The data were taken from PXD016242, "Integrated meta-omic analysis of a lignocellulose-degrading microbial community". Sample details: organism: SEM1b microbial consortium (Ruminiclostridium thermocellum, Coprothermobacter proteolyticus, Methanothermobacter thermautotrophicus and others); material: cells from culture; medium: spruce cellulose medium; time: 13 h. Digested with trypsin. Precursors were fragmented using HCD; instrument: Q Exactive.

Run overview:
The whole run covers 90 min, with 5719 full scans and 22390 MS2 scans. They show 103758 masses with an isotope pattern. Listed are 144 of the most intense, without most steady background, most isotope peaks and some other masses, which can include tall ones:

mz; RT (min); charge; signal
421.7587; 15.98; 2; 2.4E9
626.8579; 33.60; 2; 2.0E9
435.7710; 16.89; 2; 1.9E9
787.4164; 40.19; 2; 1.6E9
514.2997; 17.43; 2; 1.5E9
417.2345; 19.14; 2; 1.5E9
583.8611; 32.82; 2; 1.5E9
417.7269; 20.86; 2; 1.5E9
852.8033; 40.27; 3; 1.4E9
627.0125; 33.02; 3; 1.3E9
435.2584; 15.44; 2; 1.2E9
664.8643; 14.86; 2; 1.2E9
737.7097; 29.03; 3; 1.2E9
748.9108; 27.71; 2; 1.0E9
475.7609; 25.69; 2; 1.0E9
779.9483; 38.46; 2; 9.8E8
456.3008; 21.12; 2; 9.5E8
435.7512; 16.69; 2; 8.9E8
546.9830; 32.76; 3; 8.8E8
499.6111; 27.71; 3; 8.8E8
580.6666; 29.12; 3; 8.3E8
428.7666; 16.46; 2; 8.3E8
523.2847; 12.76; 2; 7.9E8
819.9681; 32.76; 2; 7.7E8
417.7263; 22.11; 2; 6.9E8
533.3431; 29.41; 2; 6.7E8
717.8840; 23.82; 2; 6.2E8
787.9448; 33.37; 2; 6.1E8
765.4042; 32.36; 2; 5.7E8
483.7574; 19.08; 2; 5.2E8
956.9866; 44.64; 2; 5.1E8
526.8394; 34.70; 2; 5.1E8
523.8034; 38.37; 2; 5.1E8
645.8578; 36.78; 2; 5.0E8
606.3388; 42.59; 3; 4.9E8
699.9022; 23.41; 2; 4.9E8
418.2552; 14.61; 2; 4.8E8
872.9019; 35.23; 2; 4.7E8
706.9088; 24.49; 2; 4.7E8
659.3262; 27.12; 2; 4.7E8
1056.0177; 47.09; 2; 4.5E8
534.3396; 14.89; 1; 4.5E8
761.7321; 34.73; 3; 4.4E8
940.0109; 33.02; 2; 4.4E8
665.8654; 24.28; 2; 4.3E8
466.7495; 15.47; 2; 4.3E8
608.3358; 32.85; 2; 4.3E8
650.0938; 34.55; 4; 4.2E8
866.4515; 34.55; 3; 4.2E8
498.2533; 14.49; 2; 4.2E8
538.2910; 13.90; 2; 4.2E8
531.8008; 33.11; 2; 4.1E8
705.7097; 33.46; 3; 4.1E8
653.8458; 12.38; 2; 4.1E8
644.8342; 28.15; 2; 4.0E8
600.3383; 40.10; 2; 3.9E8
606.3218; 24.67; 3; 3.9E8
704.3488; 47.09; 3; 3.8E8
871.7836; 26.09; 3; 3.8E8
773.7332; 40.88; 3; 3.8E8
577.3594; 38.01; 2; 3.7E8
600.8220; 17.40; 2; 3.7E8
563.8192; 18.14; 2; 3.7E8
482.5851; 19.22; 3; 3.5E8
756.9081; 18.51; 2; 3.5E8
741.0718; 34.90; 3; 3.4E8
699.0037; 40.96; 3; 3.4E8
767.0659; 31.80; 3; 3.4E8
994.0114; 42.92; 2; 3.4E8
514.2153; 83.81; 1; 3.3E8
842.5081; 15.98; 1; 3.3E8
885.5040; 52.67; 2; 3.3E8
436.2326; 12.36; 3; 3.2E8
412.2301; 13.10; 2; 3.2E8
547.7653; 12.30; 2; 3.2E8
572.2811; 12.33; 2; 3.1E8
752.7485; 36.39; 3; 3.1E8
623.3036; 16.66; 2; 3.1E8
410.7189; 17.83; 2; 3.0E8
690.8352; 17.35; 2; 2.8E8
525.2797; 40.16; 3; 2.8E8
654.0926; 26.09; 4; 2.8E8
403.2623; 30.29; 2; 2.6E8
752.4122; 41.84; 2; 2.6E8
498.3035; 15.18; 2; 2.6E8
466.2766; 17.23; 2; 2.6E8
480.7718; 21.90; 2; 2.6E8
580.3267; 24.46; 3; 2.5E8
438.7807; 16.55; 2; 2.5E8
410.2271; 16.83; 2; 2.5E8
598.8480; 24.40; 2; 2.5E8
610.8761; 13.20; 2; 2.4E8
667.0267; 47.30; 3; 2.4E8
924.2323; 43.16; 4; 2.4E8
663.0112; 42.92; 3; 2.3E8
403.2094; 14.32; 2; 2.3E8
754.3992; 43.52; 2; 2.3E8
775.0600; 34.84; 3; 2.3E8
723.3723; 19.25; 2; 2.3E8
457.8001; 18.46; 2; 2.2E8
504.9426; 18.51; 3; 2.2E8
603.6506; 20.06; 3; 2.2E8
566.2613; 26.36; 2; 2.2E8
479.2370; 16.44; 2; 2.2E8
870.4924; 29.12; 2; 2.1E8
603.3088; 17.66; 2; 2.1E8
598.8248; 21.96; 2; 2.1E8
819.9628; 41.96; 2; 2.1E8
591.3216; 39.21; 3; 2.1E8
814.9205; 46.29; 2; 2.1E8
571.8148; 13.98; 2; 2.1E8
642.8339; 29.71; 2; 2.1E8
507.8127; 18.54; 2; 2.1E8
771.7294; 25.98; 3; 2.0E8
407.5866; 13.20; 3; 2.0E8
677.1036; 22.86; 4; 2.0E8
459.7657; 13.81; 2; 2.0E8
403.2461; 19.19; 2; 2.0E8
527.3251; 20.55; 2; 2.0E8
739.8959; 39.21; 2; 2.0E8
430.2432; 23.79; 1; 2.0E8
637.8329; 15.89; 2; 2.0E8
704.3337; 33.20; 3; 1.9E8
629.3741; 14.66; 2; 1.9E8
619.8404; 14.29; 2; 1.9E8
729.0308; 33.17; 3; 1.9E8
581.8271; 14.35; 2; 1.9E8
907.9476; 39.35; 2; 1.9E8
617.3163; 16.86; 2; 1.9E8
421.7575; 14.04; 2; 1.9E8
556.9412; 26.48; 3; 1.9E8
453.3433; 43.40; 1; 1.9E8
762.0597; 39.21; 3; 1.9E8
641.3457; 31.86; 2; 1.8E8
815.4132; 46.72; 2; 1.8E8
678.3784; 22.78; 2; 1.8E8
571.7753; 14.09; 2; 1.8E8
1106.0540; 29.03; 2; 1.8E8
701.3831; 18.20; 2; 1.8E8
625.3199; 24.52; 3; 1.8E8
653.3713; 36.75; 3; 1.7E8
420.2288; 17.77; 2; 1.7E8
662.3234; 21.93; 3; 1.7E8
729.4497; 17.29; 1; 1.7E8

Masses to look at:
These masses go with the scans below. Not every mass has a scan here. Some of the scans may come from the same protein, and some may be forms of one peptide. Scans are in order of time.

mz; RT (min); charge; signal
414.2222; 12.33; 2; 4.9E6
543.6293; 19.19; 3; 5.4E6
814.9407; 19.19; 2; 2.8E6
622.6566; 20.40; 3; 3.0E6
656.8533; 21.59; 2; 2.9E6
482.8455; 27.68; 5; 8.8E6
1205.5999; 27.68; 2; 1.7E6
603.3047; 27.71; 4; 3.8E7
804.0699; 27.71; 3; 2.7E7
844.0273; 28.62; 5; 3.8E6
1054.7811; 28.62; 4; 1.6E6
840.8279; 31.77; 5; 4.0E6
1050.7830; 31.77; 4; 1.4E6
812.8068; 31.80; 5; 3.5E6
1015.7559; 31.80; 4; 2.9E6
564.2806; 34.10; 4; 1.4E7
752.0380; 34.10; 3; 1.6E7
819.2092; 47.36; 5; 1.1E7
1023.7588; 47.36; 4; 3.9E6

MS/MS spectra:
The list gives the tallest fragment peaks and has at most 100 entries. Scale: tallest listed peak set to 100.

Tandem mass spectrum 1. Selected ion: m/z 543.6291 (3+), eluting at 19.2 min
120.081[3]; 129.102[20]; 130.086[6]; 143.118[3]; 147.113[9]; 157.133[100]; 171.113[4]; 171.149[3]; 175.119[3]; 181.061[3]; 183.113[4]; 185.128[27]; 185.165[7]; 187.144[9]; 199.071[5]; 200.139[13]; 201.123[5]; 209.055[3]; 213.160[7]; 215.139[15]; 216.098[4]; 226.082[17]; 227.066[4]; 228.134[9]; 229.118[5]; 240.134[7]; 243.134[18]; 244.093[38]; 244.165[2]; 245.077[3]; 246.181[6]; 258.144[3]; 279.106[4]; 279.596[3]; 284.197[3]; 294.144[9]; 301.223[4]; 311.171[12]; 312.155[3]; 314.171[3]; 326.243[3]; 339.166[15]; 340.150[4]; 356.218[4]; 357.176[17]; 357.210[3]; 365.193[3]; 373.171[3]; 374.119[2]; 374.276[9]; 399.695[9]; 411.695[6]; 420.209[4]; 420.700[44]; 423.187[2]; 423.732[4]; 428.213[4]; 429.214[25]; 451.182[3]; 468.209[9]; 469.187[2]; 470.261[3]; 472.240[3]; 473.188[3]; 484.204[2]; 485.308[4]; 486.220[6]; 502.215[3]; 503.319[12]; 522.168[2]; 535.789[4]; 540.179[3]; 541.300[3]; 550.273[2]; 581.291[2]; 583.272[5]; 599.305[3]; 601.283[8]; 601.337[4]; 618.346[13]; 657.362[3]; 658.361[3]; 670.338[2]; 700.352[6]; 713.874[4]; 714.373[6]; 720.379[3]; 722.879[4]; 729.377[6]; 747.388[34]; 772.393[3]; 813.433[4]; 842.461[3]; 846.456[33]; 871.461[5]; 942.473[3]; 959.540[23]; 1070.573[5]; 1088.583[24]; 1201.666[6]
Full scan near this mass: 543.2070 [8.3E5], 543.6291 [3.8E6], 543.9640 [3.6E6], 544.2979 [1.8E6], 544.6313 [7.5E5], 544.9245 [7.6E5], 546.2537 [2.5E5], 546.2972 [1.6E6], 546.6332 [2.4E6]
Peak labels: y1 at 147.113; y2 at 246.181; y3 at 374.276; y4 at 503.319; y5 at 618.346; y6 at 747.388; y7 at 846.456; y7(2+) at 423.732; y8 at 959.540; y9 at 1088.583; y10 at 1201.666; y10(2+) at 601.337; y11(2+) at 658.361; y12(2+) at 722.879; b2 at 185.128; b3 at 314.171; b4 at 428.213; b5 at 541.300; b6 at 670.338; y1-H2O at 129.102; y1-NH3 at 130.086; y4-H2O at 485.308; y6-H2O at 729.377; y6-H2O(2+) at 365.193; y9-H2O at 1070.573; y9-H2O(2+) at 535.789; y12-H2O(2+) at 713.874; y12-NH3(2+) at 714.373; a2 at 157.133; LV-CO internal at 185.165; NI-CO internal at 200.139; VE-CO internal at 201.123; LV internal at 213.160; IE-CO internal at 215.139; EN-CO internal at 216.098; EN-H2O internal at 226.082; ED-H2O internal at 227.066; NI internal at 228.134; VE internal at 229.118; EK-H2O internal at 240.134; IE internal at 243.134; EN internal at 244.093; ED internal at 245.077; EK internal at 258.144; IEN-H2O internal at 339.166; IEL internal at 356.218; IEN internal at 357.176; EKV internal at 357.210; DEK internal at 373.171; EDE internal at 374.119; IENI internal at 470.261; DEKV internal at 472.240; VEDE internal at 473.188; ENIE internal at 486.220; EDEK internal at 502.215
Leading candidate: AIENIELVEDEKVK
Reliability: confident
Protein: Pyruvate flavodoxin/ferredoxin oxidoreductase domain protein (Cthe_2392, A3DI15, Acetivibrio thermocellus)

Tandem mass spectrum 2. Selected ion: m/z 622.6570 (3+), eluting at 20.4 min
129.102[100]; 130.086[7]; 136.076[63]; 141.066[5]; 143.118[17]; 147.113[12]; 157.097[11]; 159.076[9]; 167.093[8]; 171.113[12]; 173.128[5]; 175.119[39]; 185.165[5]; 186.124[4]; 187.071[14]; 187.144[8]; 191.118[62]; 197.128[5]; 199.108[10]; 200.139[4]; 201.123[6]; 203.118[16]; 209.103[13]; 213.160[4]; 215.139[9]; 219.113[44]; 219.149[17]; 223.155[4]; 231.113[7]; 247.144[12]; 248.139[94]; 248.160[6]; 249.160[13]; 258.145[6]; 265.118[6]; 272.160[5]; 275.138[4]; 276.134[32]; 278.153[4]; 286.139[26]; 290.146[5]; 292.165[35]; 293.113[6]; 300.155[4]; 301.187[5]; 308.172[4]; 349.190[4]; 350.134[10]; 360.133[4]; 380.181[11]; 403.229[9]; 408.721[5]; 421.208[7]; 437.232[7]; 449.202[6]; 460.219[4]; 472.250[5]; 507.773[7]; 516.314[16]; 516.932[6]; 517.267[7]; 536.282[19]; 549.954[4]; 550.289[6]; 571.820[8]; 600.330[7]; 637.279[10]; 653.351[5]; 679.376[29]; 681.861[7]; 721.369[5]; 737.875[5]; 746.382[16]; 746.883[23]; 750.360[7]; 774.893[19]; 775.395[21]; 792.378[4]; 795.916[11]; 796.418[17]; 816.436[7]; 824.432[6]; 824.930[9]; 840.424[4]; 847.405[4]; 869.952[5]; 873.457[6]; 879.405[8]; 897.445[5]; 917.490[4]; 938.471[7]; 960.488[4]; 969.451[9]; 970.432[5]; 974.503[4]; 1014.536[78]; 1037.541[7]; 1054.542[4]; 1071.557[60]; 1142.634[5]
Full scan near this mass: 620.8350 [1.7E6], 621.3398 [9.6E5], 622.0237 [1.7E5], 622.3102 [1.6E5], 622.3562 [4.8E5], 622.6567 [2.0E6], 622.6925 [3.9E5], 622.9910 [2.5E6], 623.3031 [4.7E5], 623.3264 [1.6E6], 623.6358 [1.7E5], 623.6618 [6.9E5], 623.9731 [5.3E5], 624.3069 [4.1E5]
Peak labels: y1 at 175.119; y2 at 290.146; y3 at 403.229; y4 at 516.314; y5 at 679.376; y6 at 873.457; y6(2+) at 437.232; y7 at 974.503; y8 at 1071.557; y8(2+) at 536.282; y9(2+) at 600.330; y10(2+) at 681.861; y11(2+) at 746.382; y12(2+) at 774.893; y12(3+) at 516.932; y13(2+) at 824.432; y13(3+) at 549.954; b2 at 219.113; y11-NH3(2+) at 737.875; a2 at 191.118; VGE internal at 286.139; GEY internal at 350.134; EYK internal at 421.208; VGEY internal at 449.202; imm Y at 136.076; y12(3+) isotope at 517.267; y13(3+) isotope at 550.289; y11(2+) isotope at 746.883; y12(2+) isotope at 775.395; y13(2+) isotope at 824.930
Leading candidate: AFVGEYKPTH[Carbamidomethyl]YLLDR
Reliability: possible
Could also be: AFVGEYK[Carbamidomethyl]PTHYLLDR [unlikely]
These differ only in where the modification sits.
Protein: Pyruvate flavodoxin/ferredoxin oxidoreductase domain protein (Cthe_2392, A3DI15, Acetivibrio thermocellus), if the peptide is right

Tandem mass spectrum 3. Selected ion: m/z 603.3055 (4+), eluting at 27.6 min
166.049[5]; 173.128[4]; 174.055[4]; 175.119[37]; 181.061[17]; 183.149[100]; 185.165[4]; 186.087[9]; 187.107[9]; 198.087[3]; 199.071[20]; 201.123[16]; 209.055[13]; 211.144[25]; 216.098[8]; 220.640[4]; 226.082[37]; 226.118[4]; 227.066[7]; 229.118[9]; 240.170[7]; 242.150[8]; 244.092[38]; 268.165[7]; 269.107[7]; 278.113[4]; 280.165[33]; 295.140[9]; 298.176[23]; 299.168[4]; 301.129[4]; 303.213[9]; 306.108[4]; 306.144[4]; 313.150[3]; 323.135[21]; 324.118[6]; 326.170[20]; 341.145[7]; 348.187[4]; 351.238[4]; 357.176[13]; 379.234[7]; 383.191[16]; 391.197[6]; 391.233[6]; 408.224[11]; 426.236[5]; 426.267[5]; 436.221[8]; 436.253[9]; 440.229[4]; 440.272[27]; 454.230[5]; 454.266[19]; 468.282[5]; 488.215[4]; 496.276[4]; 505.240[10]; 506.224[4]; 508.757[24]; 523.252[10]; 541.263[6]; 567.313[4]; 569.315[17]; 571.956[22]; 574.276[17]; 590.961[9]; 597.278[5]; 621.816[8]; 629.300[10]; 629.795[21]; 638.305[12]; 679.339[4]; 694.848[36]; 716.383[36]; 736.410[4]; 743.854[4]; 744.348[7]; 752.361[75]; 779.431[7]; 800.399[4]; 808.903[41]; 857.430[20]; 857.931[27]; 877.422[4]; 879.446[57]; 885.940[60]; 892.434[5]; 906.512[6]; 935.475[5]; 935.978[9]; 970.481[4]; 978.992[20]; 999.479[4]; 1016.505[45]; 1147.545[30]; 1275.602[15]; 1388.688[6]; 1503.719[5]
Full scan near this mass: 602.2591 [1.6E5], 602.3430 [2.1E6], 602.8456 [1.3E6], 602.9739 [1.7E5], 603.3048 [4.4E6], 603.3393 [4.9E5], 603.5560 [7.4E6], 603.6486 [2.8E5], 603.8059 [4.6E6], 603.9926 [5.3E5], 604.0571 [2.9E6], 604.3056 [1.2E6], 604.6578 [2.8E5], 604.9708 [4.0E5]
Peak labels: y1 at 175.119; y2 at 303.213; y3 at 440.272; y3(2+) at 220.640; y4 at 569.315; y5 at 716.383; y6 at 879.446; y6(2+) at 440.229; y7 at 1016.505; y7(2+) at 508.757; y8 at 1147.545; y8(2+) at 574.276; y9 at 1275.602; y9(2+) at 638.305; y10 at 1388.688; y10(2+) at 694.848; y11 at 1503.719; y11(2+) at 752.361; y12(2+) at 808.903; y13(2+) at 857.430; y13(3+) at 571.956; y14(2+) at 885.940; y14(3+) at 590.961; y15(2+) at 935.475; y16(2+) at 978.992; b2 at 244.092; b3 at 341.145; b4 at 454.230; b5 at 541.263; y7-NH3 at 999.479; y9-H2O(2+) at 629.300; y9-NH3(2+) at 629.795; y11-NH3(2+) at 743.854; y14-NH3(2+) at 877.422; y16-NH3(2+) at 970.481; b2-H2O at 226.082; b2-NH3 at 227.066; b3-H2O at 323.135; b3-NH3 at 324.118; b4-H2O at 436.221; b5-H2O at 523.252; b7-H2O at 679.339; a2 at 216.098; a3 at 313.150; a4 at 426.236; IS-CO internal at 173.128; PI-CO internal at 183.149; SV internal at 187.107; IS internal at 201.123; PI internal at 211.144; LD internal at 229.118; LQ internal at 242.150; GPL internal at 268.165; MH internal at 269.107; PIS-H2O internal at 280.165; PIS internal at 298.176; HY internal at 301.129; PLD internal at 326.170; DLQ internal at 357.176; GPLD internal at 383.191; PISVG internal at 454.266; DLQM internal at 488.215; PLDLQ internal at 567.313; y13(2+) isotope at 857.931; y15(2+) isotope at 935.978
Leading candidate: ENPISVGPLDLQMHYFEHKR
Reliability: confident
Protein: Pyruvate flavodoxin/ferredoxin oxidoreductase domain protein (Cthe_2392, A3DI15, Acetivibrio thermocellus)

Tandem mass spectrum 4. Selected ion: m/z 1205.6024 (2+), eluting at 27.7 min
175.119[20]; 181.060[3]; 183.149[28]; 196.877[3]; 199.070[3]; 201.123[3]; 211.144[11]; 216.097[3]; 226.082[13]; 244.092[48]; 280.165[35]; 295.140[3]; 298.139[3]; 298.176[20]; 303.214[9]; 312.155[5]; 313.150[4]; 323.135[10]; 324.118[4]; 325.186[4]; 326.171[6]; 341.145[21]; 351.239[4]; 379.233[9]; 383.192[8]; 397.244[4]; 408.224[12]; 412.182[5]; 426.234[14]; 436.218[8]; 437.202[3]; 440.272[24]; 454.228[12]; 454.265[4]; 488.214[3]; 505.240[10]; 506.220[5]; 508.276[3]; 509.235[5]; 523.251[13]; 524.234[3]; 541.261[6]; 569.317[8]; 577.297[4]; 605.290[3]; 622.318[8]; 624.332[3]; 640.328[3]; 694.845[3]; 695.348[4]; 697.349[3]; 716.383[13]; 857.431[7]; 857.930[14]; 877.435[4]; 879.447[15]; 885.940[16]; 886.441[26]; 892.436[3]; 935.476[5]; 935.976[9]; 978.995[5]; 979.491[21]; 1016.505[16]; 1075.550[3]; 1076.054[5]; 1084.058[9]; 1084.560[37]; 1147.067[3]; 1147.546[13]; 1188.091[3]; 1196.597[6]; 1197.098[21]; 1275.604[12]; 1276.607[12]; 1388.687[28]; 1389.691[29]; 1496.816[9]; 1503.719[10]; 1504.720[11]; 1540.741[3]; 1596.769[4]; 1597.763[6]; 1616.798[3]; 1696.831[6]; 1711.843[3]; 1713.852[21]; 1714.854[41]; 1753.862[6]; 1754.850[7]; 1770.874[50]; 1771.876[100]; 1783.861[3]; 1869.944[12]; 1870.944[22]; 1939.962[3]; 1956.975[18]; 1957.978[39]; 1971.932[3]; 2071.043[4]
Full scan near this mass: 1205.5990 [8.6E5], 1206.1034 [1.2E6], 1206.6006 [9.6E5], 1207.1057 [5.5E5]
The same neutral mass as scan 3, in a different charge state and at about the same time. Recurring here: scan 3's y9, y10, y10(2+), y11, y13(2+), y14(2+), y15(2+) and y16(2+).
Peak labels: y1 at 175.119; y2 at 303.214; y3 at 440.272; y4 at 569.317; y5 at 716.383; y6 at 879.447; y7 at 1016.505; y8 at 1147.546; y9 at 1275.604; y10 at 1388.687; y10(2+) at 694.845; y11 at 1503.719; y12 at 1616.798; y13 at 1713.852; y13(2+) at 857.431; y14 at 1770.874; y14(2+) at 885.940; y15 at 1869.944; y15(2+) at 935.476; y16 at 1956.975; y16(2+) at 978.995; y18(2+) at 1084.058; b2 at 244.092; b3 at 341.145; b4 at 454.228; b5 at 541.261; b6 at 640.328; b7 at 697.349; y13-NH3 at 1696.831; y14-NH3(2+) at 877.435; y16-NH3 at 1939.962; y18-NH3(2+) at 1075.550; b2-H2O at 226.082; b3-H2O at 323.135; b3-NH3 at 324.118; b4-H2O at 436.218; b4-NH3 at 437.202; b5-H2O at 523.251; b5-NH3 at 524.234; b6-H2O at 622.318; a2 at 216.097; a3 at 313.150; a4 at 426.234; precursor-H2O(2+) at 1196.597; precursor-NH3(2+) at 1197.098; PI-CO internal at 183.149; IS internal at 201.123; PI internal at 211.144; PIS-H2O internal at 280.165; PIS internal at 298.176; NPI internal at 325.186; PLD internal at 326.171; GPLD internal at 383.192; PISV internal at 397.244; PISVG internal at 454.265; DLQM internal at 488.214; y10(2+) isotope at 695.348; y13(2+) isotope at 857.930; y14(2+) isotope at 886.441; y15(2+) isotope at 935.976; y18-NH3(2+) isotope at 1076.054; y9 isotope at 1276.607; y10 isotope at 1389.691; y11 isotope at 1504.720; y13 isotope at 1714.854; y14 isotope at 1771.876; y15 isotope at 1870.944; y16 isotope at 1957.978
Leading candidate: ENPISVGPLDLQMHYFEHKR
Reliability: confident
Protein: Pyruvate flavodoxin/ferredoxin oxidoreductase domain protein (Cthe_2392, A3DI15, Acetivibrio thermocellus)

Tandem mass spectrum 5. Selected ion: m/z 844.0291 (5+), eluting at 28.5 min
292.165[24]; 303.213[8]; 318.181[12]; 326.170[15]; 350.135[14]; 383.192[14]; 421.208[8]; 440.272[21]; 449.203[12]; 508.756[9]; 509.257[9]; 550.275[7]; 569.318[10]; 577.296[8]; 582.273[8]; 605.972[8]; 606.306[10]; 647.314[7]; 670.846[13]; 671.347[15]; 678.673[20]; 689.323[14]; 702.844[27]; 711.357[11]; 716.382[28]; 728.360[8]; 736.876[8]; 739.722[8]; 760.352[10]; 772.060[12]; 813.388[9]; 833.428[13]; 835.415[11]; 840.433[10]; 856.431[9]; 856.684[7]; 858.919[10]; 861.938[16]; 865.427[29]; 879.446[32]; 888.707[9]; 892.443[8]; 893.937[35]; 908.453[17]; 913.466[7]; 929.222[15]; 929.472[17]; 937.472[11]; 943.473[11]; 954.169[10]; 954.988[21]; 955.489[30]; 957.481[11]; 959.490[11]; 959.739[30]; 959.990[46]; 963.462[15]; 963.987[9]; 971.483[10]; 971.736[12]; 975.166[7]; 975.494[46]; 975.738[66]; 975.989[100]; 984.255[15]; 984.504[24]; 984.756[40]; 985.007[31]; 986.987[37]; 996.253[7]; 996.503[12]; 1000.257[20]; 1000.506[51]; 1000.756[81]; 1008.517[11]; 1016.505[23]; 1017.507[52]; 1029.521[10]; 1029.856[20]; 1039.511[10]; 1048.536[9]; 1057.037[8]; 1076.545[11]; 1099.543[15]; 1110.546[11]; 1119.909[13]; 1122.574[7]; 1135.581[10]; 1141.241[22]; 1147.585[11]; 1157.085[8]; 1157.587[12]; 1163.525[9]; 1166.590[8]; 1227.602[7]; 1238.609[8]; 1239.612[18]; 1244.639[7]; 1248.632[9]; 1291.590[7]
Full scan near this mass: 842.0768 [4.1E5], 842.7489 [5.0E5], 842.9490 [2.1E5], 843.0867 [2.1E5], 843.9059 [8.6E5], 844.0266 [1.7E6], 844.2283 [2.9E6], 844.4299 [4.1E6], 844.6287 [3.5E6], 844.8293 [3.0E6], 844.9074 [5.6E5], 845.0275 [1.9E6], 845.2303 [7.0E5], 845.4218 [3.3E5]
Against scan 3, the neutral mass is about 1805.92 Da heavier. Shared peaks include that scan's y2, y3, y4, y5, y6, y7 and y7(2+).
Peak labels: y2 at 303.213; y3 at 440.272; y4 at 569.318; y5 at 716.382; y6 at 879.446; y7 at 1016.505; y7(2+) at 508.756; y8(2+) at 582.273; y9 at 1291.590; y10(2+) at 702.844; y11(2+) at 760.352; y13(2+) at 865.427; y14(2+) at 893.937; y15(2+) at 943.473; y16(2+) at 986.987; y23(3+) at 937.472; y24(3+) at 975.166; y25(3+) at 1029.521; y28(3+) at 1141.241; b3 at 318.181; b11(2+) at 647.314; b17(2+) at 1017.507; b17(3+) at 678.673; b19(2+) at 1122.574; y8-CH4SO at 1099.543; y8-CH4SO(2+) at 550.275; y9-CH4SO at 1227.602; y10-CH4SO(2+) at 670.846; y11-CH4SO(2+) at 728.360; y13-CH4SO(2+) at 833.428; y14-CH4SO(2+) at 861.938; y16-CH4SO(2+) at 954.988; b9-H2O at 975.494; b20-H2O(2+) at 1157.085; b20-NH3(2+) at 1157.587; PLD internal at 326.170; GEY internal at 350.135; GPLD internal at 383.192; EYK internal at 421.208; VGEY internal at 449.203; y7(2+) isotope at 509.257; y10-CH4SO(2+) isotope at 671.347; y16-CH4SO(2+) isotope at 955.489; y25(3+) isotope at 1029.856
Leading candidate: AFVGEYKPTHYLLDRENPISVGPLDLQM[Oxidation]HYFEHKR
Reliability: confident
Protein: Pyruvate flavodoxin/ferredoxin oxidoreductase domain protein (Cthe_2392, A3DI15, Acetivibrio thermocellus)

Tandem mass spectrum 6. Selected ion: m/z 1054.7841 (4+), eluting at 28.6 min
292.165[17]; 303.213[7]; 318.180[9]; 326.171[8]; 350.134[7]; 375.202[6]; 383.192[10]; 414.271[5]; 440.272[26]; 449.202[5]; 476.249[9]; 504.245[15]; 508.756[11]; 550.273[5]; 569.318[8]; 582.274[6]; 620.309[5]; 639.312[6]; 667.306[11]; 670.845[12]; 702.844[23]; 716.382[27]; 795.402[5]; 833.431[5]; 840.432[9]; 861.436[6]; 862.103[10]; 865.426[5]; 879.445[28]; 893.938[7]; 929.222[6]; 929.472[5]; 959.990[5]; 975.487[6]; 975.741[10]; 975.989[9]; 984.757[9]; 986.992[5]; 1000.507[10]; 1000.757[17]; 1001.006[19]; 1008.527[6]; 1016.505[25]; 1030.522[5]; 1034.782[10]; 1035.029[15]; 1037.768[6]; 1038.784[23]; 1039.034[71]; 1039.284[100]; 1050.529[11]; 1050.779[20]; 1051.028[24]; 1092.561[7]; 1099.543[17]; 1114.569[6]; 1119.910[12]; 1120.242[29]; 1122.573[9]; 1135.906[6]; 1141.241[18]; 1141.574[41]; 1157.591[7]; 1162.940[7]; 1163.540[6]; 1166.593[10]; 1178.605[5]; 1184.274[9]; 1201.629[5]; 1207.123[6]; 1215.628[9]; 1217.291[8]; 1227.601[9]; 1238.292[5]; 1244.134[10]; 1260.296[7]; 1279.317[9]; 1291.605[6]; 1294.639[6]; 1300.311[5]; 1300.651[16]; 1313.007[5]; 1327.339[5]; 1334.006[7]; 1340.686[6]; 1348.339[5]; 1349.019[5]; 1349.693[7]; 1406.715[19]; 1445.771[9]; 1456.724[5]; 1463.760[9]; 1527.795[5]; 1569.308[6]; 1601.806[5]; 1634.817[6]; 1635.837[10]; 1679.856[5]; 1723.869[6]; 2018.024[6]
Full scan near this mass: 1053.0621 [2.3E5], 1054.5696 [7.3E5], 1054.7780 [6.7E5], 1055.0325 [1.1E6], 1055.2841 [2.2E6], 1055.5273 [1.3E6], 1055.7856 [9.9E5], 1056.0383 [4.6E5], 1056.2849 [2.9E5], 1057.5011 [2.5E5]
The same neutral mass as scan 5, in a different charge state and at about the same time. Recurring here: scan 5's y7(2+), y8(2+), y9, y10(2+), y13(2+), y14(2+), y16(2+) and y28(3+).
Peak labels: y2 at 303.213; y3 at 440.272; y4 at 569.318; y5 at 716.382; y6 at 879.445; y7 at 1016.505; y7(2+) at 508.756; y8 at 1163.540; y8(2+) at 582.274; y9 at 1291.605; y10(2+) at 702.844; y13(2+) at 865.426; y14(2+) at 893.938; y16(2+) at 986.992; y21(3+) at 861.436; y28(3+) at 1141.241; y30(3+) at 1238.292; y32(3+) at 1300.311; b3 at 318.180; b4 at 375.202; b5 at 504.245; b6 at 667.306; b7 at 795.402; b12 at 1406.715; b14 at 1634.817; b19(2+) at 1122.573; b21(2+) at 1215.628; b22(2+) at 1244.134; b23(3+) at 862.103; y8-CH4SO at 1099.543; y8-CH4SO(2+) at 550.273; y9-CH4SO at 1227.601; y10-CH4SO(2+) at 670.845; y13-CH4SO(2+) at 833.431; b9-H2O at 975.487; b24-NH3(2+) at 1340.686; a5 at 476.249; a6 at 639.312; precursor-CH4SO(4+) at 1038.784; precursor-NH3(4+) at 1050.529; PLD internal at 326.171; GEY internal at 350.134; GPLD internal at 383.192; VGEY internal at 449.202; precursor-CH4SO(4+) isotope at 1039.034; precursor-CH4SO(4+) 2nd isotope at 1039.284; precursor-NH3(4+) isotope at 1050.779; precursor-NH3(4+) 2nd isotope at 1051.028; y28(3+) isotope at 1141.574; y32(3+) isotope at 1300.651
Leading candidate: AFVGEYKPTHYLLDRENPISVGPLDLQM[Oxidation]HYFEHKR
Reliability: confident
Protein: Pyruvate flavodoxin/ferredoxin oxidoreductase domain protein (Cthe_2392, A3DI15, Acetivibrio thermocellus)

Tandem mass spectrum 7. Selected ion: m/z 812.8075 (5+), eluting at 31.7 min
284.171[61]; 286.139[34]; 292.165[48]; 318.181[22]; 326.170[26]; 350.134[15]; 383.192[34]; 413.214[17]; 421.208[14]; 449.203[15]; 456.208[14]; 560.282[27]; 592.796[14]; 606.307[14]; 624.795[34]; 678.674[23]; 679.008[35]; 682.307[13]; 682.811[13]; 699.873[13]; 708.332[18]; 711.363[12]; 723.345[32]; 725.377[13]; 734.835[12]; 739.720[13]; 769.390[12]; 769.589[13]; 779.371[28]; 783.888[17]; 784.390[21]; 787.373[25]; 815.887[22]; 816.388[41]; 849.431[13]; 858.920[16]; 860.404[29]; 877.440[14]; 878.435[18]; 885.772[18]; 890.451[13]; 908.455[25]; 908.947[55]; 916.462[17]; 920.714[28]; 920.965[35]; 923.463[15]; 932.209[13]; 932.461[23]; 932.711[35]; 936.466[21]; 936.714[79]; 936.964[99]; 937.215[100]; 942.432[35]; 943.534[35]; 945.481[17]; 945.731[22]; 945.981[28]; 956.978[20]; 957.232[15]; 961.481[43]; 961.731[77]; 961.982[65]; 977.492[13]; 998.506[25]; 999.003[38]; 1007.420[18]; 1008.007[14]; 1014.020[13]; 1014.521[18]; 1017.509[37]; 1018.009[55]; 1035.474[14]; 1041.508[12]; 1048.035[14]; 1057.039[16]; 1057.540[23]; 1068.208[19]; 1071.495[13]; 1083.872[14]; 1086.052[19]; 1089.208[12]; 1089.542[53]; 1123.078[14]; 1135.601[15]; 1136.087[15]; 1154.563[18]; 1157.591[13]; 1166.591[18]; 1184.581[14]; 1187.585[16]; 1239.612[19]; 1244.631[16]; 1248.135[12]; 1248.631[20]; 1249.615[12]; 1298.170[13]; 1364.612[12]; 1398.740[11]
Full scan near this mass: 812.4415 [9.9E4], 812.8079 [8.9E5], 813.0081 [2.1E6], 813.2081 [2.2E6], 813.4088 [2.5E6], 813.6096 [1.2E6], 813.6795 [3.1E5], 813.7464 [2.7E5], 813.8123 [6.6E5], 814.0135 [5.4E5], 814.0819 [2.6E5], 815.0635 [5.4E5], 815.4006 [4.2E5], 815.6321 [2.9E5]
Against scan 6, this peptide measures about 156.11 Da lighter. Recurring here: scan 6's b3. Moved by the same mass: that scan's y3 to 284.171 (y2 here), y4 to 413.214 (y3 here), y5 to 560.282 (y4 here), y6 to 723.345 (y5 here), y7 to 860.404 (y6 here).
Peak labels: y2 at 284.171; y3 at 413.214; y4 at 560.282; y5 at 723.345; y6 at 860.404; y9(2+) at 624.795; y10(2+) at 682.307; y12(2+) at 787.373; y13(2+) at 815.887; y24(3+) at 977.492; y27(3+) at 1089.208; b3 at 318.181; b17(2+) at 1017.509; b17(3+) at 678.674; y8-CH4SO at 1071.495; y9-CH4SO at 1184.581; y9-CH4SO(2+) at 592.796; y13-CH4SO(2+) at 783.888; VGE internal at 286.139; PLD internal at 326.170; GEY internal at 350.134; GPLD internal at 383.192; EYK internal at 421.208; VGEY internal at 449.203; b17(3+) isotope at 679.008; y10(2+) isotope at 682.811; y13-CH4SO(2+) isotope at 784.390; y13(2+) isotope at 816.388; b17(2+) isotope at 1018.009
Leading candidate: AFVGEYKPTHYLLDRENPISVGPLDLQM[Oxidation]HYFEHK
Reliability: probable
Protein: Pyruvate flavodoxin/ferredoxin oxidoreductase domain protein (Cthe_2392, A3DI15, Acetivibrio thermocellus)

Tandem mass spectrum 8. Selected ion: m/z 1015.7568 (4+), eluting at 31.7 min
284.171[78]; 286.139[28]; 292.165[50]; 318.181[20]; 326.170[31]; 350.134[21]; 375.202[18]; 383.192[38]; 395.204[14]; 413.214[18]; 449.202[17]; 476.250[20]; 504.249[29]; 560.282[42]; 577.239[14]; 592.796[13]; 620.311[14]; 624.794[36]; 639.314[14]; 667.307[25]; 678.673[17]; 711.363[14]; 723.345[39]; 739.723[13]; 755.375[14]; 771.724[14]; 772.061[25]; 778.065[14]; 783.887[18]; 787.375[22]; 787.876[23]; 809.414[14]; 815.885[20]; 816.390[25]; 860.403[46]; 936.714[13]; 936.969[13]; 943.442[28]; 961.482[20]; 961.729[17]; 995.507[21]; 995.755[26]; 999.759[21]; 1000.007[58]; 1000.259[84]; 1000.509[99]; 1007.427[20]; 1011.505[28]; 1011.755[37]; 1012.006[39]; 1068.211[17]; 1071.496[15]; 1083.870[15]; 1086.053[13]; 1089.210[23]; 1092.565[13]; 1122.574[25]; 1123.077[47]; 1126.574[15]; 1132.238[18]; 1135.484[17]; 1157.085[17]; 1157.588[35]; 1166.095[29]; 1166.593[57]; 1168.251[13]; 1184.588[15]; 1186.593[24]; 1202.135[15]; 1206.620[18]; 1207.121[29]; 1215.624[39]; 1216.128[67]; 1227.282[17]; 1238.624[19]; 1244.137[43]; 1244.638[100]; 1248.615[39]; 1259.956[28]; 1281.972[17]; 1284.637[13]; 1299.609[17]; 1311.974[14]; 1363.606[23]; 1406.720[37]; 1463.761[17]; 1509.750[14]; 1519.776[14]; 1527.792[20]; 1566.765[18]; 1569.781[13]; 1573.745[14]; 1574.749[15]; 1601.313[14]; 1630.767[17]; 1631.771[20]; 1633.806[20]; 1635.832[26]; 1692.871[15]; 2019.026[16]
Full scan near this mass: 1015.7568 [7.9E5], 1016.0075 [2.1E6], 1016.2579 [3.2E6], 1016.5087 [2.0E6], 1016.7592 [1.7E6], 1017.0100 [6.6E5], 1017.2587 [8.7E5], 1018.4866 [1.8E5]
Same neutral mass as scan 7, at another charge and at about the same time. Recurring here: scan 7's y3, y4, y5, y6, y9(2+), y12(2+), y13(2+) and y27(3+).
Peak labels: y2 at 284.171; y3 at 413.214; y4 at 560.282; y5 at 723.345; y6 at 860.403; y9(2+) at 624.794; y10 at 1363.606; y12 at 1573.745; y12(2+) at 787.375; y13 at 1630.767; y13(2+) at 815.885; y27(3+) at 1089.210; b3 at 318.181; b4 at 375.202; b5 at 504.249; b6 at 667.307; b12 at 1406.720; b17(3+) at 678.673; b19(2+) at 1122.574; b20(2+) at 1166.095; b21(2+) at 1215.624; b22(2+) at 1244.137; y3-H2O at 395.204; y7-CH4SO at 943.442; y8-CH4SO at 1071.496; y9-CH4SO at 1184.588; y9-CH4SO(2+) at 592.796; y10-CH4SO at 1299.609; y12-CH4SO at 1509.750; y12-CH4SO(2+) at 755.375; y13-CH4SO at 1566.765; y13-CH4SO(2+) at 783.887; b20-H2O(2+) at 1157.085; b20-NH3(2+) at 1157.588; b21-H2O(2+) at 1206.620; b21-NH3(2+) at 1207.121; a5 at 476.250; a6 at 639.314; precursor-CH4SO(4+) at 999.759; precursor-NH3(4+) at 1011.505; VGE internal at 286.139; PLD internal at 326.170; GEY internal at 350.134; GPLD internal at 383.192; VGEY internal at 449.202; HYFE internal at 577.239; y12(2+) isotope at 787.876; y13(2+) isotope at 816.390; precursor-CH4SO(4+) isotope at 1000.007; precursor-CH4SO(4+) 2nd isotope at 1000.259; precursor-CH4SO(4+) 3rd isotope at 1000.509; precursor-NH3(4+) isotope at 1011.755; precursor-NH3(4+) 2nd isotope at 1012.006; b19(2+) isotope at 1123.077; b20(2+) isotope at 1166.593; b21(2+) isotope at 1216.128; b22(2+) isotope at 1244.638; y12 isotope at 1574.749; y13 isotope at 1631.771
Leading candidate: AFVGEYKPTHYLLDRENPISVGPLDLQM[Oxidation]HYFEHK
Reliability: confident
Protein: Pyruvate flavodoxin/ferredoxin oxidoreductase domain protein (Cthe_2392, A3DI15, Acetivibrio thermocellus)

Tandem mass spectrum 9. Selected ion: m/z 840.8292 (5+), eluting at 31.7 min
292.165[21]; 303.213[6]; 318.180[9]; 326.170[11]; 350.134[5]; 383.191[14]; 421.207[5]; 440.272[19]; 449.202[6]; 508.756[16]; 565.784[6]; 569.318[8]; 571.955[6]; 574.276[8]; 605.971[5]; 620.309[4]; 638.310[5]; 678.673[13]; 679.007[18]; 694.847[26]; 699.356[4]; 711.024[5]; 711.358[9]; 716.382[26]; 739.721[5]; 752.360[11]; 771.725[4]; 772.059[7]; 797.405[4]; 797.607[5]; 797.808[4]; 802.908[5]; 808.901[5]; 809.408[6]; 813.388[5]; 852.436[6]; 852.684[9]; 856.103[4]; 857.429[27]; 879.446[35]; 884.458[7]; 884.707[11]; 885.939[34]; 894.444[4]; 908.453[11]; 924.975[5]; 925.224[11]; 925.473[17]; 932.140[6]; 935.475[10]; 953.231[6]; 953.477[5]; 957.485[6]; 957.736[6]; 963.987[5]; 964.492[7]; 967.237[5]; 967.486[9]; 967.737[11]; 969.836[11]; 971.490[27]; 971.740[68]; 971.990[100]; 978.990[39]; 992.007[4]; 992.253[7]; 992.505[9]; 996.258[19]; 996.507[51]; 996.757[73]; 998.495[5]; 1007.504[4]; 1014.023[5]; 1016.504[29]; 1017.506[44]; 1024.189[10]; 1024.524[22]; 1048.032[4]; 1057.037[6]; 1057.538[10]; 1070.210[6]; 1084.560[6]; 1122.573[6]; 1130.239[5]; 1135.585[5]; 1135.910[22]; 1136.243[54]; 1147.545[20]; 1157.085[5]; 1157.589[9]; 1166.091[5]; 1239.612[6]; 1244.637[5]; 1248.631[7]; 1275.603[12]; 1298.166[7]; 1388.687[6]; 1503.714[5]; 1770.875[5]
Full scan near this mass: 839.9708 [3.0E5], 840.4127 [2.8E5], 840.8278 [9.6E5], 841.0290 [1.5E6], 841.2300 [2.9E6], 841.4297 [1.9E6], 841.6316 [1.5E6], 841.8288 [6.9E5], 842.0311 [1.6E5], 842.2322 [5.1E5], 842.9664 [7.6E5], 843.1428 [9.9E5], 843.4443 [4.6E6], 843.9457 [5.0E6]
Against scan 6, the neutral mass is about 16.00 Da lighter. The peaks in common include that scan's b19(2+), y2, y3, y4, y5, y6, y7 and y7(2+). Moved by the same mass, divided by the ion's charge: that scan's y8 to 1147.545, y8(2+) to 574.276, y9 to 1275.603, y10(2+) to 694.847, y13(2+) to 857.429.
Peak labels: y2 at 303.213; y3 at 440.272; y4 at 569.318; y5 at 716.382; y6 at 879.446; y7 at 1016.504; y7(2+) at 508.756; y8 at 1147.545; y8(2+) at 574.276; y9 at 1275.603; y9(2+) at 638.310; y10 at 1388.687; y10(2+) at 694.847; y11 at 1503.714; y11(2+) at 752.360; y12(2+) at 808.901; y13(2+) at 857.429; y13(3+) at 571.955; y14 at 1770.875; y14(2+) at 885.939; y15(2+) at 935.475; y16(2+) at 978.990; y21(3+) at 856.103; y22(3+) at 894.444; y23(3+) at 932.140; y24(3+) at 969.836; y25(3+) at 1024.189; y28(3+) at 1135.910; b3 at 318.180; b10(2+) at 565.784; b17(2+) at 1017.506; b17(3+) at 678.673; b18(3+) at 711.024; b19(2+) at 1122.573; b20(2+) at 1166.091; y5-NH3 at 699.356; y7-H2O at 998.495; b18-H2O(2+) at 1057.037; b20-H2O(2+) at 1157.085; YK internal at 292.165; PLD internal at 326.170; GEY internal at 350.134; GPLD internal at 383.191; EYK internal at 421.207; VGEY internal at 449.202; b17(3+) isotope at 679.007; b18(3+) isotope at 711.358; y12(2+) isotope at 809.408; y25(3+) isotope at 1024.524; b18-H2O(2+) isotope at 1057.538; y28(3+) isotope at 1136.243; b20-H2O(2+) isotope at 1157.589
Leading candidate: AFVGEYKPTHYLLDRENPISVGPLDLQMHYFEHKR
Reliability: confident
Protein: Pyruvate flavodoxin/ferredoxin oxidoreductase domain protein (Cthe_2392, A3DI15, Acetivibrio thermocellus)

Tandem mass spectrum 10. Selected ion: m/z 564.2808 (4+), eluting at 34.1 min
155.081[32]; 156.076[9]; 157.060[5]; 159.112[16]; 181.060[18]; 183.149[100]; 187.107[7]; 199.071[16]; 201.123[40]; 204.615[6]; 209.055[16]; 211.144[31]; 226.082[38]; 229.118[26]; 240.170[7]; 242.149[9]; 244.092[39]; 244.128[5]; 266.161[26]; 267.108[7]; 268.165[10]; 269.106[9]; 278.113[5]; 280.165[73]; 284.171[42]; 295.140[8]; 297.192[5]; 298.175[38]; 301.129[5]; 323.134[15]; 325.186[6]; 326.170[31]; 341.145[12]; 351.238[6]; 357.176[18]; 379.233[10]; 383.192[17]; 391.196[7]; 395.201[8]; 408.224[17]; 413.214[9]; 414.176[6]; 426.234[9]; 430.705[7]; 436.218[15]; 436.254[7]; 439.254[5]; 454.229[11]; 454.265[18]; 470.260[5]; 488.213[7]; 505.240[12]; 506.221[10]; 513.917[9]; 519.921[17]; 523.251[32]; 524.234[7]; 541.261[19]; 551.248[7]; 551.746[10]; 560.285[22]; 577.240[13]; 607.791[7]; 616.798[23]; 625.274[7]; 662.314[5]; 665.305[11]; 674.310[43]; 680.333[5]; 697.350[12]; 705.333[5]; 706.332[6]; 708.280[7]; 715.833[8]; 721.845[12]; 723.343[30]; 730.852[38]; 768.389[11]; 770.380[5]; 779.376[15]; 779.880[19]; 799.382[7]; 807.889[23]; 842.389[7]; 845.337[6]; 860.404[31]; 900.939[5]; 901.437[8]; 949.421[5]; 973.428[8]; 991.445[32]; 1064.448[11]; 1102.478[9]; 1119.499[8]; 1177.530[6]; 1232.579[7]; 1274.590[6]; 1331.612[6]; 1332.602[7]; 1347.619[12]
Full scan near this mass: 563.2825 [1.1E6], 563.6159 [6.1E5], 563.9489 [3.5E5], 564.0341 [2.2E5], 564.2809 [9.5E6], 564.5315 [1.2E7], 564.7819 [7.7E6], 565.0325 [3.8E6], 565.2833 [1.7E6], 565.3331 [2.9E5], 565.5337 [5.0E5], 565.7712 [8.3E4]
Relative to scan 4, the neutral mass is about 156.10 Da lighter. Shared peaks include that scan's b2, b3, b4, b5 and b7. Moved by the same mass: scan 4's y3 to 284.171 (y2 here), y4 to 413.214 (y3 here), y5 to 560.285 (y4 here), y6 to 723.343 (y5 here), y7 to 860.404 (y6 here).
Peak labels: y2 at 284.171; y3 at 413.214; y4 at 560.285; y5 at 723.343; y6 at 860.404; y6(2+) at 430.705; y7 at 991.445; y8 at 1119.499; y9 at 1232.579; y9(2+) at 616.798; y10 at 1347.619; y10(2+) at 674.310; y11(2+) at 730.852; y12(2+) at 779.376; y12(3+) at 519.921; y13(2+) at 807.889; y15(2+) at 900.939; b2 at 244.092; b3 at 341.145; b4 at 454.229; b5 at 541.261; b7 at 697.350; y2-H2O at 266.161; y3-H2O at 395.201; y5-H2O at 705.333; y6-H2O at 842.389; y7-H2O at 973.428; y8-NH3 at 1102.478; y8-H2O(2+) at 551.248; y8-NH3(2+) at 551.746; y9-H2O(2+) at 607.791; y10-H2O(2+) at 665.305; y11-H2O(2+) at 721.845; y12-H2O(2+) at 770.380; y13-NH3(2+) at 799.382; b2-H2O at 226.082; b3-H2O at 323.134; b4-H2O at 436.218; b5-H2O at 523.251; b5-NH3 at 524.234; a4 at 426.234; GP internal at 155.081; SV-CO internal at 159.112; PI-CO internal at 183.149; SV internal at 187.107; IS internal at 201.123; PI internal at 211.144; LD internal at 229.118; LQ internal at 242.149; SVG internal at 244.128; EH internal at 267.108; GPL internal at 268.165; MH internal at 269.106; PIS-H2O internal at 280.165; PIS internal at 298.175; HY internal at 301.129; NPI internal at 325.186; PLD internal at 326.170; DLQ internal at 357.176; GPLD internal at 383.192; FEH internal at 414.176; PLDL internal at 439.254; PISVG internal at 454.265; LDLQ internal at 470.260; DLQM internal at 488.213; HYFE internal at 577.240; y12(2+) isotope at 779.880; y15(2+) isotope at 901.437
Leading candidate: ENPISVGPLDLQMHYFEHK
Reliability: confident
Protein: Pyruvate flavodoxin/ferredoxin oxidoreductase domain protein (Cthe_2392, A3DI15, Acetivibrio thermocellus)

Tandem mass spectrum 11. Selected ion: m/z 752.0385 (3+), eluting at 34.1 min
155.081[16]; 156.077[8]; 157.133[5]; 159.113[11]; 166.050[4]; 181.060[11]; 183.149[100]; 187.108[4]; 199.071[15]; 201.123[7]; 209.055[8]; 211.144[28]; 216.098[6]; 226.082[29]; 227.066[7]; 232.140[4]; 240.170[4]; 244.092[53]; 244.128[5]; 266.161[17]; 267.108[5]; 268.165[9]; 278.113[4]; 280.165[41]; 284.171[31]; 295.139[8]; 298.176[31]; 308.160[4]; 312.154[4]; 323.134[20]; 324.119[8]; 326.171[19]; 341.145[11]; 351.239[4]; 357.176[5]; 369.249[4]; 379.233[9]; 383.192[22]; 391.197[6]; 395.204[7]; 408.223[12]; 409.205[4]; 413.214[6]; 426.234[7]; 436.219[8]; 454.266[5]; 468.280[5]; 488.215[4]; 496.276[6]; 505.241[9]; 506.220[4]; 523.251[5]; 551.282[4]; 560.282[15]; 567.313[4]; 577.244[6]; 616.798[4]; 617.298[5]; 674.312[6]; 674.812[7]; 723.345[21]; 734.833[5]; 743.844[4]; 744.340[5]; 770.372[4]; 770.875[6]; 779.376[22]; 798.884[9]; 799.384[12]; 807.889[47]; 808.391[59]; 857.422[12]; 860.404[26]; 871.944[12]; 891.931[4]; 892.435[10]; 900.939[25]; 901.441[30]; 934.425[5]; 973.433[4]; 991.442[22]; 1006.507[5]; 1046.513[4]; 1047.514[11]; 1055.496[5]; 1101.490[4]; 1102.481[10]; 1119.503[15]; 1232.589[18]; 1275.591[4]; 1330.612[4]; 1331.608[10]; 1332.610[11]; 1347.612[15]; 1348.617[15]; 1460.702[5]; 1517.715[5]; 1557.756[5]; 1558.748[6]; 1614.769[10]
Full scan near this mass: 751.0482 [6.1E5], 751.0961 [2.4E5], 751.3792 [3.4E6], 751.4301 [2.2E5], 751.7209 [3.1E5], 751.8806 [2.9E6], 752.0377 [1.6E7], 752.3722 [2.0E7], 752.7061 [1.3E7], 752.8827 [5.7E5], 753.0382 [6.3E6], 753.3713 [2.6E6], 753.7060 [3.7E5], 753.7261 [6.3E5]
The same neutral mass as scan 10, in a different charge state and at about the same time. Recurring here: scan 10's y8, y9, y9(2+), y10, y10(2+), y12(2+), y13(2+) and y15(2+).
Peak labels: y2 at 284.171; y3 at 413.214; y4 at 560.282; y5 at 723.345; y6 at 860.404; y7 at 991.442; y8 at 1119.503; y9 at 1232.589; y9(2+) at 616.798; y10 at 1347.612; y10(2+) at 674.312; y11 at 1460.702; y12 at 1557.756; y12(2+) at 779.376; y13 at 1614.769; y13(2+) at 807.889; y14(2+) at 857.422; y15(2+) at 900.939; b2 at 244.092; b3 at 341.145; y2-H2O at 266.161; y3-H2O at 395.204; y7-H2O at 973.433; y8-H2O at 1101.490; y8-NH3 at 1102.481; y12-H2O(2+) at 770.372; y13-H2O(2+) at 798.884; y13-NH3(2+) at 799.384; y15-H2O(2+) at 891.931; y15-NH3(2+) at 892.435; b2-H2O at 226.082; b2-NH3 at 227.066; b3-H2O at 323.134; b3-NH3 at 324.119; b4-H2O at 436.219; b5-H2O at 523.251; a2 at 216.098; GP internal at 155.081; SV-CO internal at 159.113; PI-CO internal at 183.149; SV internal at 187.108; IS internal at 201.123; PI internal at 211.144; SVG internal at 244.128; EH internal at 267.108; GPL internal at 268.165; PIS-H2O internal at 280.165; PIS internal at 298.176; PLD internal at 326.171; DLQ internal at 357.176; GPLD internal at 383.192; PISVG internal at 454.266; DLQM internal at 488.215; PLDLQ internal at 567.313; y9(2+) isotope at 617.298; y10(2+) isotope at 674.812; y12-H2O(2+) isotope at 770.875; y13(2+) isotope at 808.391; y15(2+) isotope at 901.441; y10 isotope at 1348.617; y12 isotope at 1558.748
Leading candidate: ENPISVGPLDLQMHYFEHK
Reliability: confident
Protein: Pyruvate flavodoxin/ferredoxin oxidoreductase domain protein (Cthe_2392, A3DI15, Acetivibrio thermocellus)

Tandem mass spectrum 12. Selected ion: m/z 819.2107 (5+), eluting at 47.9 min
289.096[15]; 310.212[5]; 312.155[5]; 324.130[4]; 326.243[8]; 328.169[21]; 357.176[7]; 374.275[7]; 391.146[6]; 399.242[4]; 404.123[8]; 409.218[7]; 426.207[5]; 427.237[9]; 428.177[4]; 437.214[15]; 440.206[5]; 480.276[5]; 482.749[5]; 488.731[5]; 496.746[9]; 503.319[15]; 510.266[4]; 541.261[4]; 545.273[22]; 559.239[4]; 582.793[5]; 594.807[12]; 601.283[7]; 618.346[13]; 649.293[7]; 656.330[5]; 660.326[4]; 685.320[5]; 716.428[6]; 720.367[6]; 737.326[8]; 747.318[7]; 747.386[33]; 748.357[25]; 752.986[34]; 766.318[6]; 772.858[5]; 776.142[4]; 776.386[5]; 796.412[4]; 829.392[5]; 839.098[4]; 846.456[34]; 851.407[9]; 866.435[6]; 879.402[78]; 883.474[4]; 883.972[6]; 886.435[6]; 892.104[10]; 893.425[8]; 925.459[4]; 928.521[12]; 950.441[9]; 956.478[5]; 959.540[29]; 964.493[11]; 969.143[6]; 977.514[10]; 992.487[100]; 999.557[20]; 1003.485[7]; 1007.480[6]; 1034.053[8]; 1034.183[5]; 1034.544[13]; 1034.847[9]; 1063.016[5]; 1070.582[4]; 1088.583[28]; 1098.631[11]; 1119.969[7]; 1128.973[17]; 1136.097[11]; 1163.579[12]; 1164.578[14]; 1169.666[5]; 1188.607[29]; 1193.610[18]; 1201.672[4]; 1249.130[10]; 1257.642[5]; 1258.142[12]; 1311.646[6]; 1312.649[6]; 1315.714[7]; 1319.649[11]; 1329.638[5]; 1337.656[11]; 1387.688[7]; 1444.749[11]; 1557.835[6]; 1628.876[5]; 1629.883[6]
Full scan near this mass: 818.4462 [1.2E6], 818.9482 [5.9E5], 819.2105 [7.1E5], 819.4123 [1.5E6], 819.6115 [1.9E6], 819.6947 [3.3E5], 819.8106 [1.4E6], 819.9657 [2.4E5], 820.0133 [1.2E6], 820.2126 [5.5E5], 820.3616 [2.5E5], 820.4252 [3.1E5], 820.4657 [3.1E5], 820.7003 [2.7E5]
Relative to scan 1, this peptide measures about 2463.15 Da heavier. Recurring here: scan 1's y3, y4, y5, y6, y7, y8, y9 and y10.
Peak labels: y3 at 374.275; y4 at 503.319; y5 at 618.346; y6 at 747.386; y7 at 846.456; y8 at 959.540; y8(2+) at 480.276; y9 at 1088.583; y10 at 1201.672; y11 at 1315.714; y12 at 1444.749; y13 at 1557.835; y14 at 1628.876; y15(2+) at 883.474; y17(2+) at 977.514; y18(2+) at 1034.053; y20(2+) at 1136.097; y21(2+) at 1193.610; y22(2+) at 1257.642; y23(2+) at 1337.656; y23(3+) at 892.104; y27(3+) at 1034.183; b4 at 437.214; b6 at 649.293; b7 at 748.357; b8 at 879.402; b8(2+) at 440.206; b9 at 992.487; b9(2+) at 496.746; b10(2+) at 545.273; b11 at 1188.607; b11(2+) at 594.807; b12 at 1319.649; b12(2+) at 660.326; y9-H2O at 1070.582; y22-NH3(2+) at 1249.130; a4 at 409.218; a7 at 720.367; a8 at 851.407; a9 at 964.493; C[Carbamidomethyl]Q internal at 289.096; LPV internal at 310.212; PDV internal at 312.155; GEH internal at 324.130; PVM internal at 328.169; IEN internal at 357.176; MVC[Carbamidomethyl] internal at 391.146; C[Carbamidomethyl]QD internal at 404.123; PVMV internal at 427.237; y15(2+) isotope at 883.972; y22(2+) isotope at 1258.142; y14 isotope at 1629.883
Leading candidate: IGEHPDVMLPVMVC[Carbamidomethyl]QDGFITSHAIENIELVEDEKVK
Reliability: confident
Protein: Pyruvate flavodoxin/ferredoxin oxidoreductase domain protein (Cthe_2392, A3DI15, Acetivibrio thermocellus)

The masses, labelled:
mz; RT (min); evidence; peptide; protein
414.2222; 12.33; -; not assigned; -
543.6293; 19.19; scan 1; AIENIELVEDEKVK; Pyruvate flavodoxin/ferredoxin oxidoreductase domain protein (A3DI15)
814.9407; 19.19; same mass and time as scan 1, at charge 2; AIENIELVEDEKVK; Pyruvate flavodoxin/ferredoxin oxidoreductase domain protein (A3DI15)
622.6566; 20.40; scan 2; AFVGEYKPTH[Carbamidomethyl]YLLDR (uncertain); Pyruvate flavodoxin/ferredoxin oxidoreductase domain protein (A3DI15), if the peptide is right
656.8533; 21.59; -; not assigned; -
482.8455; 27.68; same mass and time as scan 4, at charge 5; ENPISVGPLDLQMHYFEHKR; Pyruvate flavodoxin/ferredoxin oxidoreductase domain protein (A3DI15)
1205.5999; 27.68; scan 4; ENPISVGPLDLQMHYFEHKR; Pyruvate flavodoxin/ferredoxin oxidoreductase domain protein (A3DI15)
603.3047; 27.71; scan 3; ENPISVGPLDLQMHYFEHKR; Pyruvate flavodoxin/ferredoxin oxidoreductase domain protein (A3DI15)
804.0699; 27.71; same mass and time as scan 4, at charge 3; ENPISVGPLDLQMHYFEHKR; Pyruvate flavodoxin/ferredoxin oxidoreductase domain protein (A3DI15)
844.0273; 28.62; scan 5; AFVGEYKPTHYLLDRENPISVGPLDLQM[Oxidation]HYFEHKR; Pyruvate flavodoxin/ferredoxin oxidoreductase domain protein (A3DI15)
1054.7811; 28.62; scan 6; AFVGEYKPTHYLLDRENPISVGPLDLQM[Oxidation]HYFEHKR; Pyruvate flavodoxin/ferredoxin oxidoreductase domain protein (A3DI15)
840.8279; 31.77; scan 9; AFVGEYKPTHYLLDRENPISVGPLDLQMHYFEHKR; Pyruvate flavodoxin/ferredoxin oxidoreductase domain protein (A3DI15)
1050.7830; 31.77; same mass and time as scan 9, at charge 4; AFVGEYKPTHYLLDRENPISVGPLDLQMHYFEHKR; Pyruvate flavodoxin/ferredoxin oxidoreductase domain protein (A3DI15)
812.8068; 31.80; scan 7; AFVGEYKPTHYLLDRENPISVGPLDLQM[Oxidation]HYFEHK; Pyruvate flavodoxin/ferredoxin oxidoreductase domain protein (A3DI15)
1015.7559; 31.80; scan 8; AFVGEYKPTHYLLDRENPISVGPLDLQM[Oxidation]HYFEHK; Pyruvate flavodoxin/ferredoxin oxidoreductase domain protein (A3DI15)
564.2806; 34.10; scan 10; ENPISVGPLDLQMHYFEHK; Pyruvate flavodoxin/ferredoxin oxidoreductase domain protein (A3DI15)
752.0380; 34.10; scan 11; ENPISVGPLDLQMHYFEHK; Pyruvate flavodoxin/ferredoxin oxidoreductase domain protein (A3DI15)
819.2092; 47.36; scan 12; IGEHPDVMLPVMVC[Carbamidomethyl]QDGFITSHAIENIELVEDEKVK; Pyruvate flavodoxin/ferredoxin oxidoreductase domain protein (A3DI15)
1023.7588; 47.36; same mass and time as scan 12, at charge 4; IGEHPDVMLPVMVC[Carbamidomethyl]QDGFITSHAIENIELVEDEKVK; Pyruvate flavodoxin/ferredoxin oxidoreductase domain protein (A3DI15)

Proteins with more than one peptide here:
- Scans 1, 3, 4, 5, 6, 7, 8, 9, 10, 11 and 12: 6 peptides of Pyruvate flavodoxin/ferredoxin oxidoreductase domain protein (Cthe_2392, A3DI15, Acetivibrio thermocellus). These scans cover residues 153-223 of its 394 residues. Scan 2 may belong here too.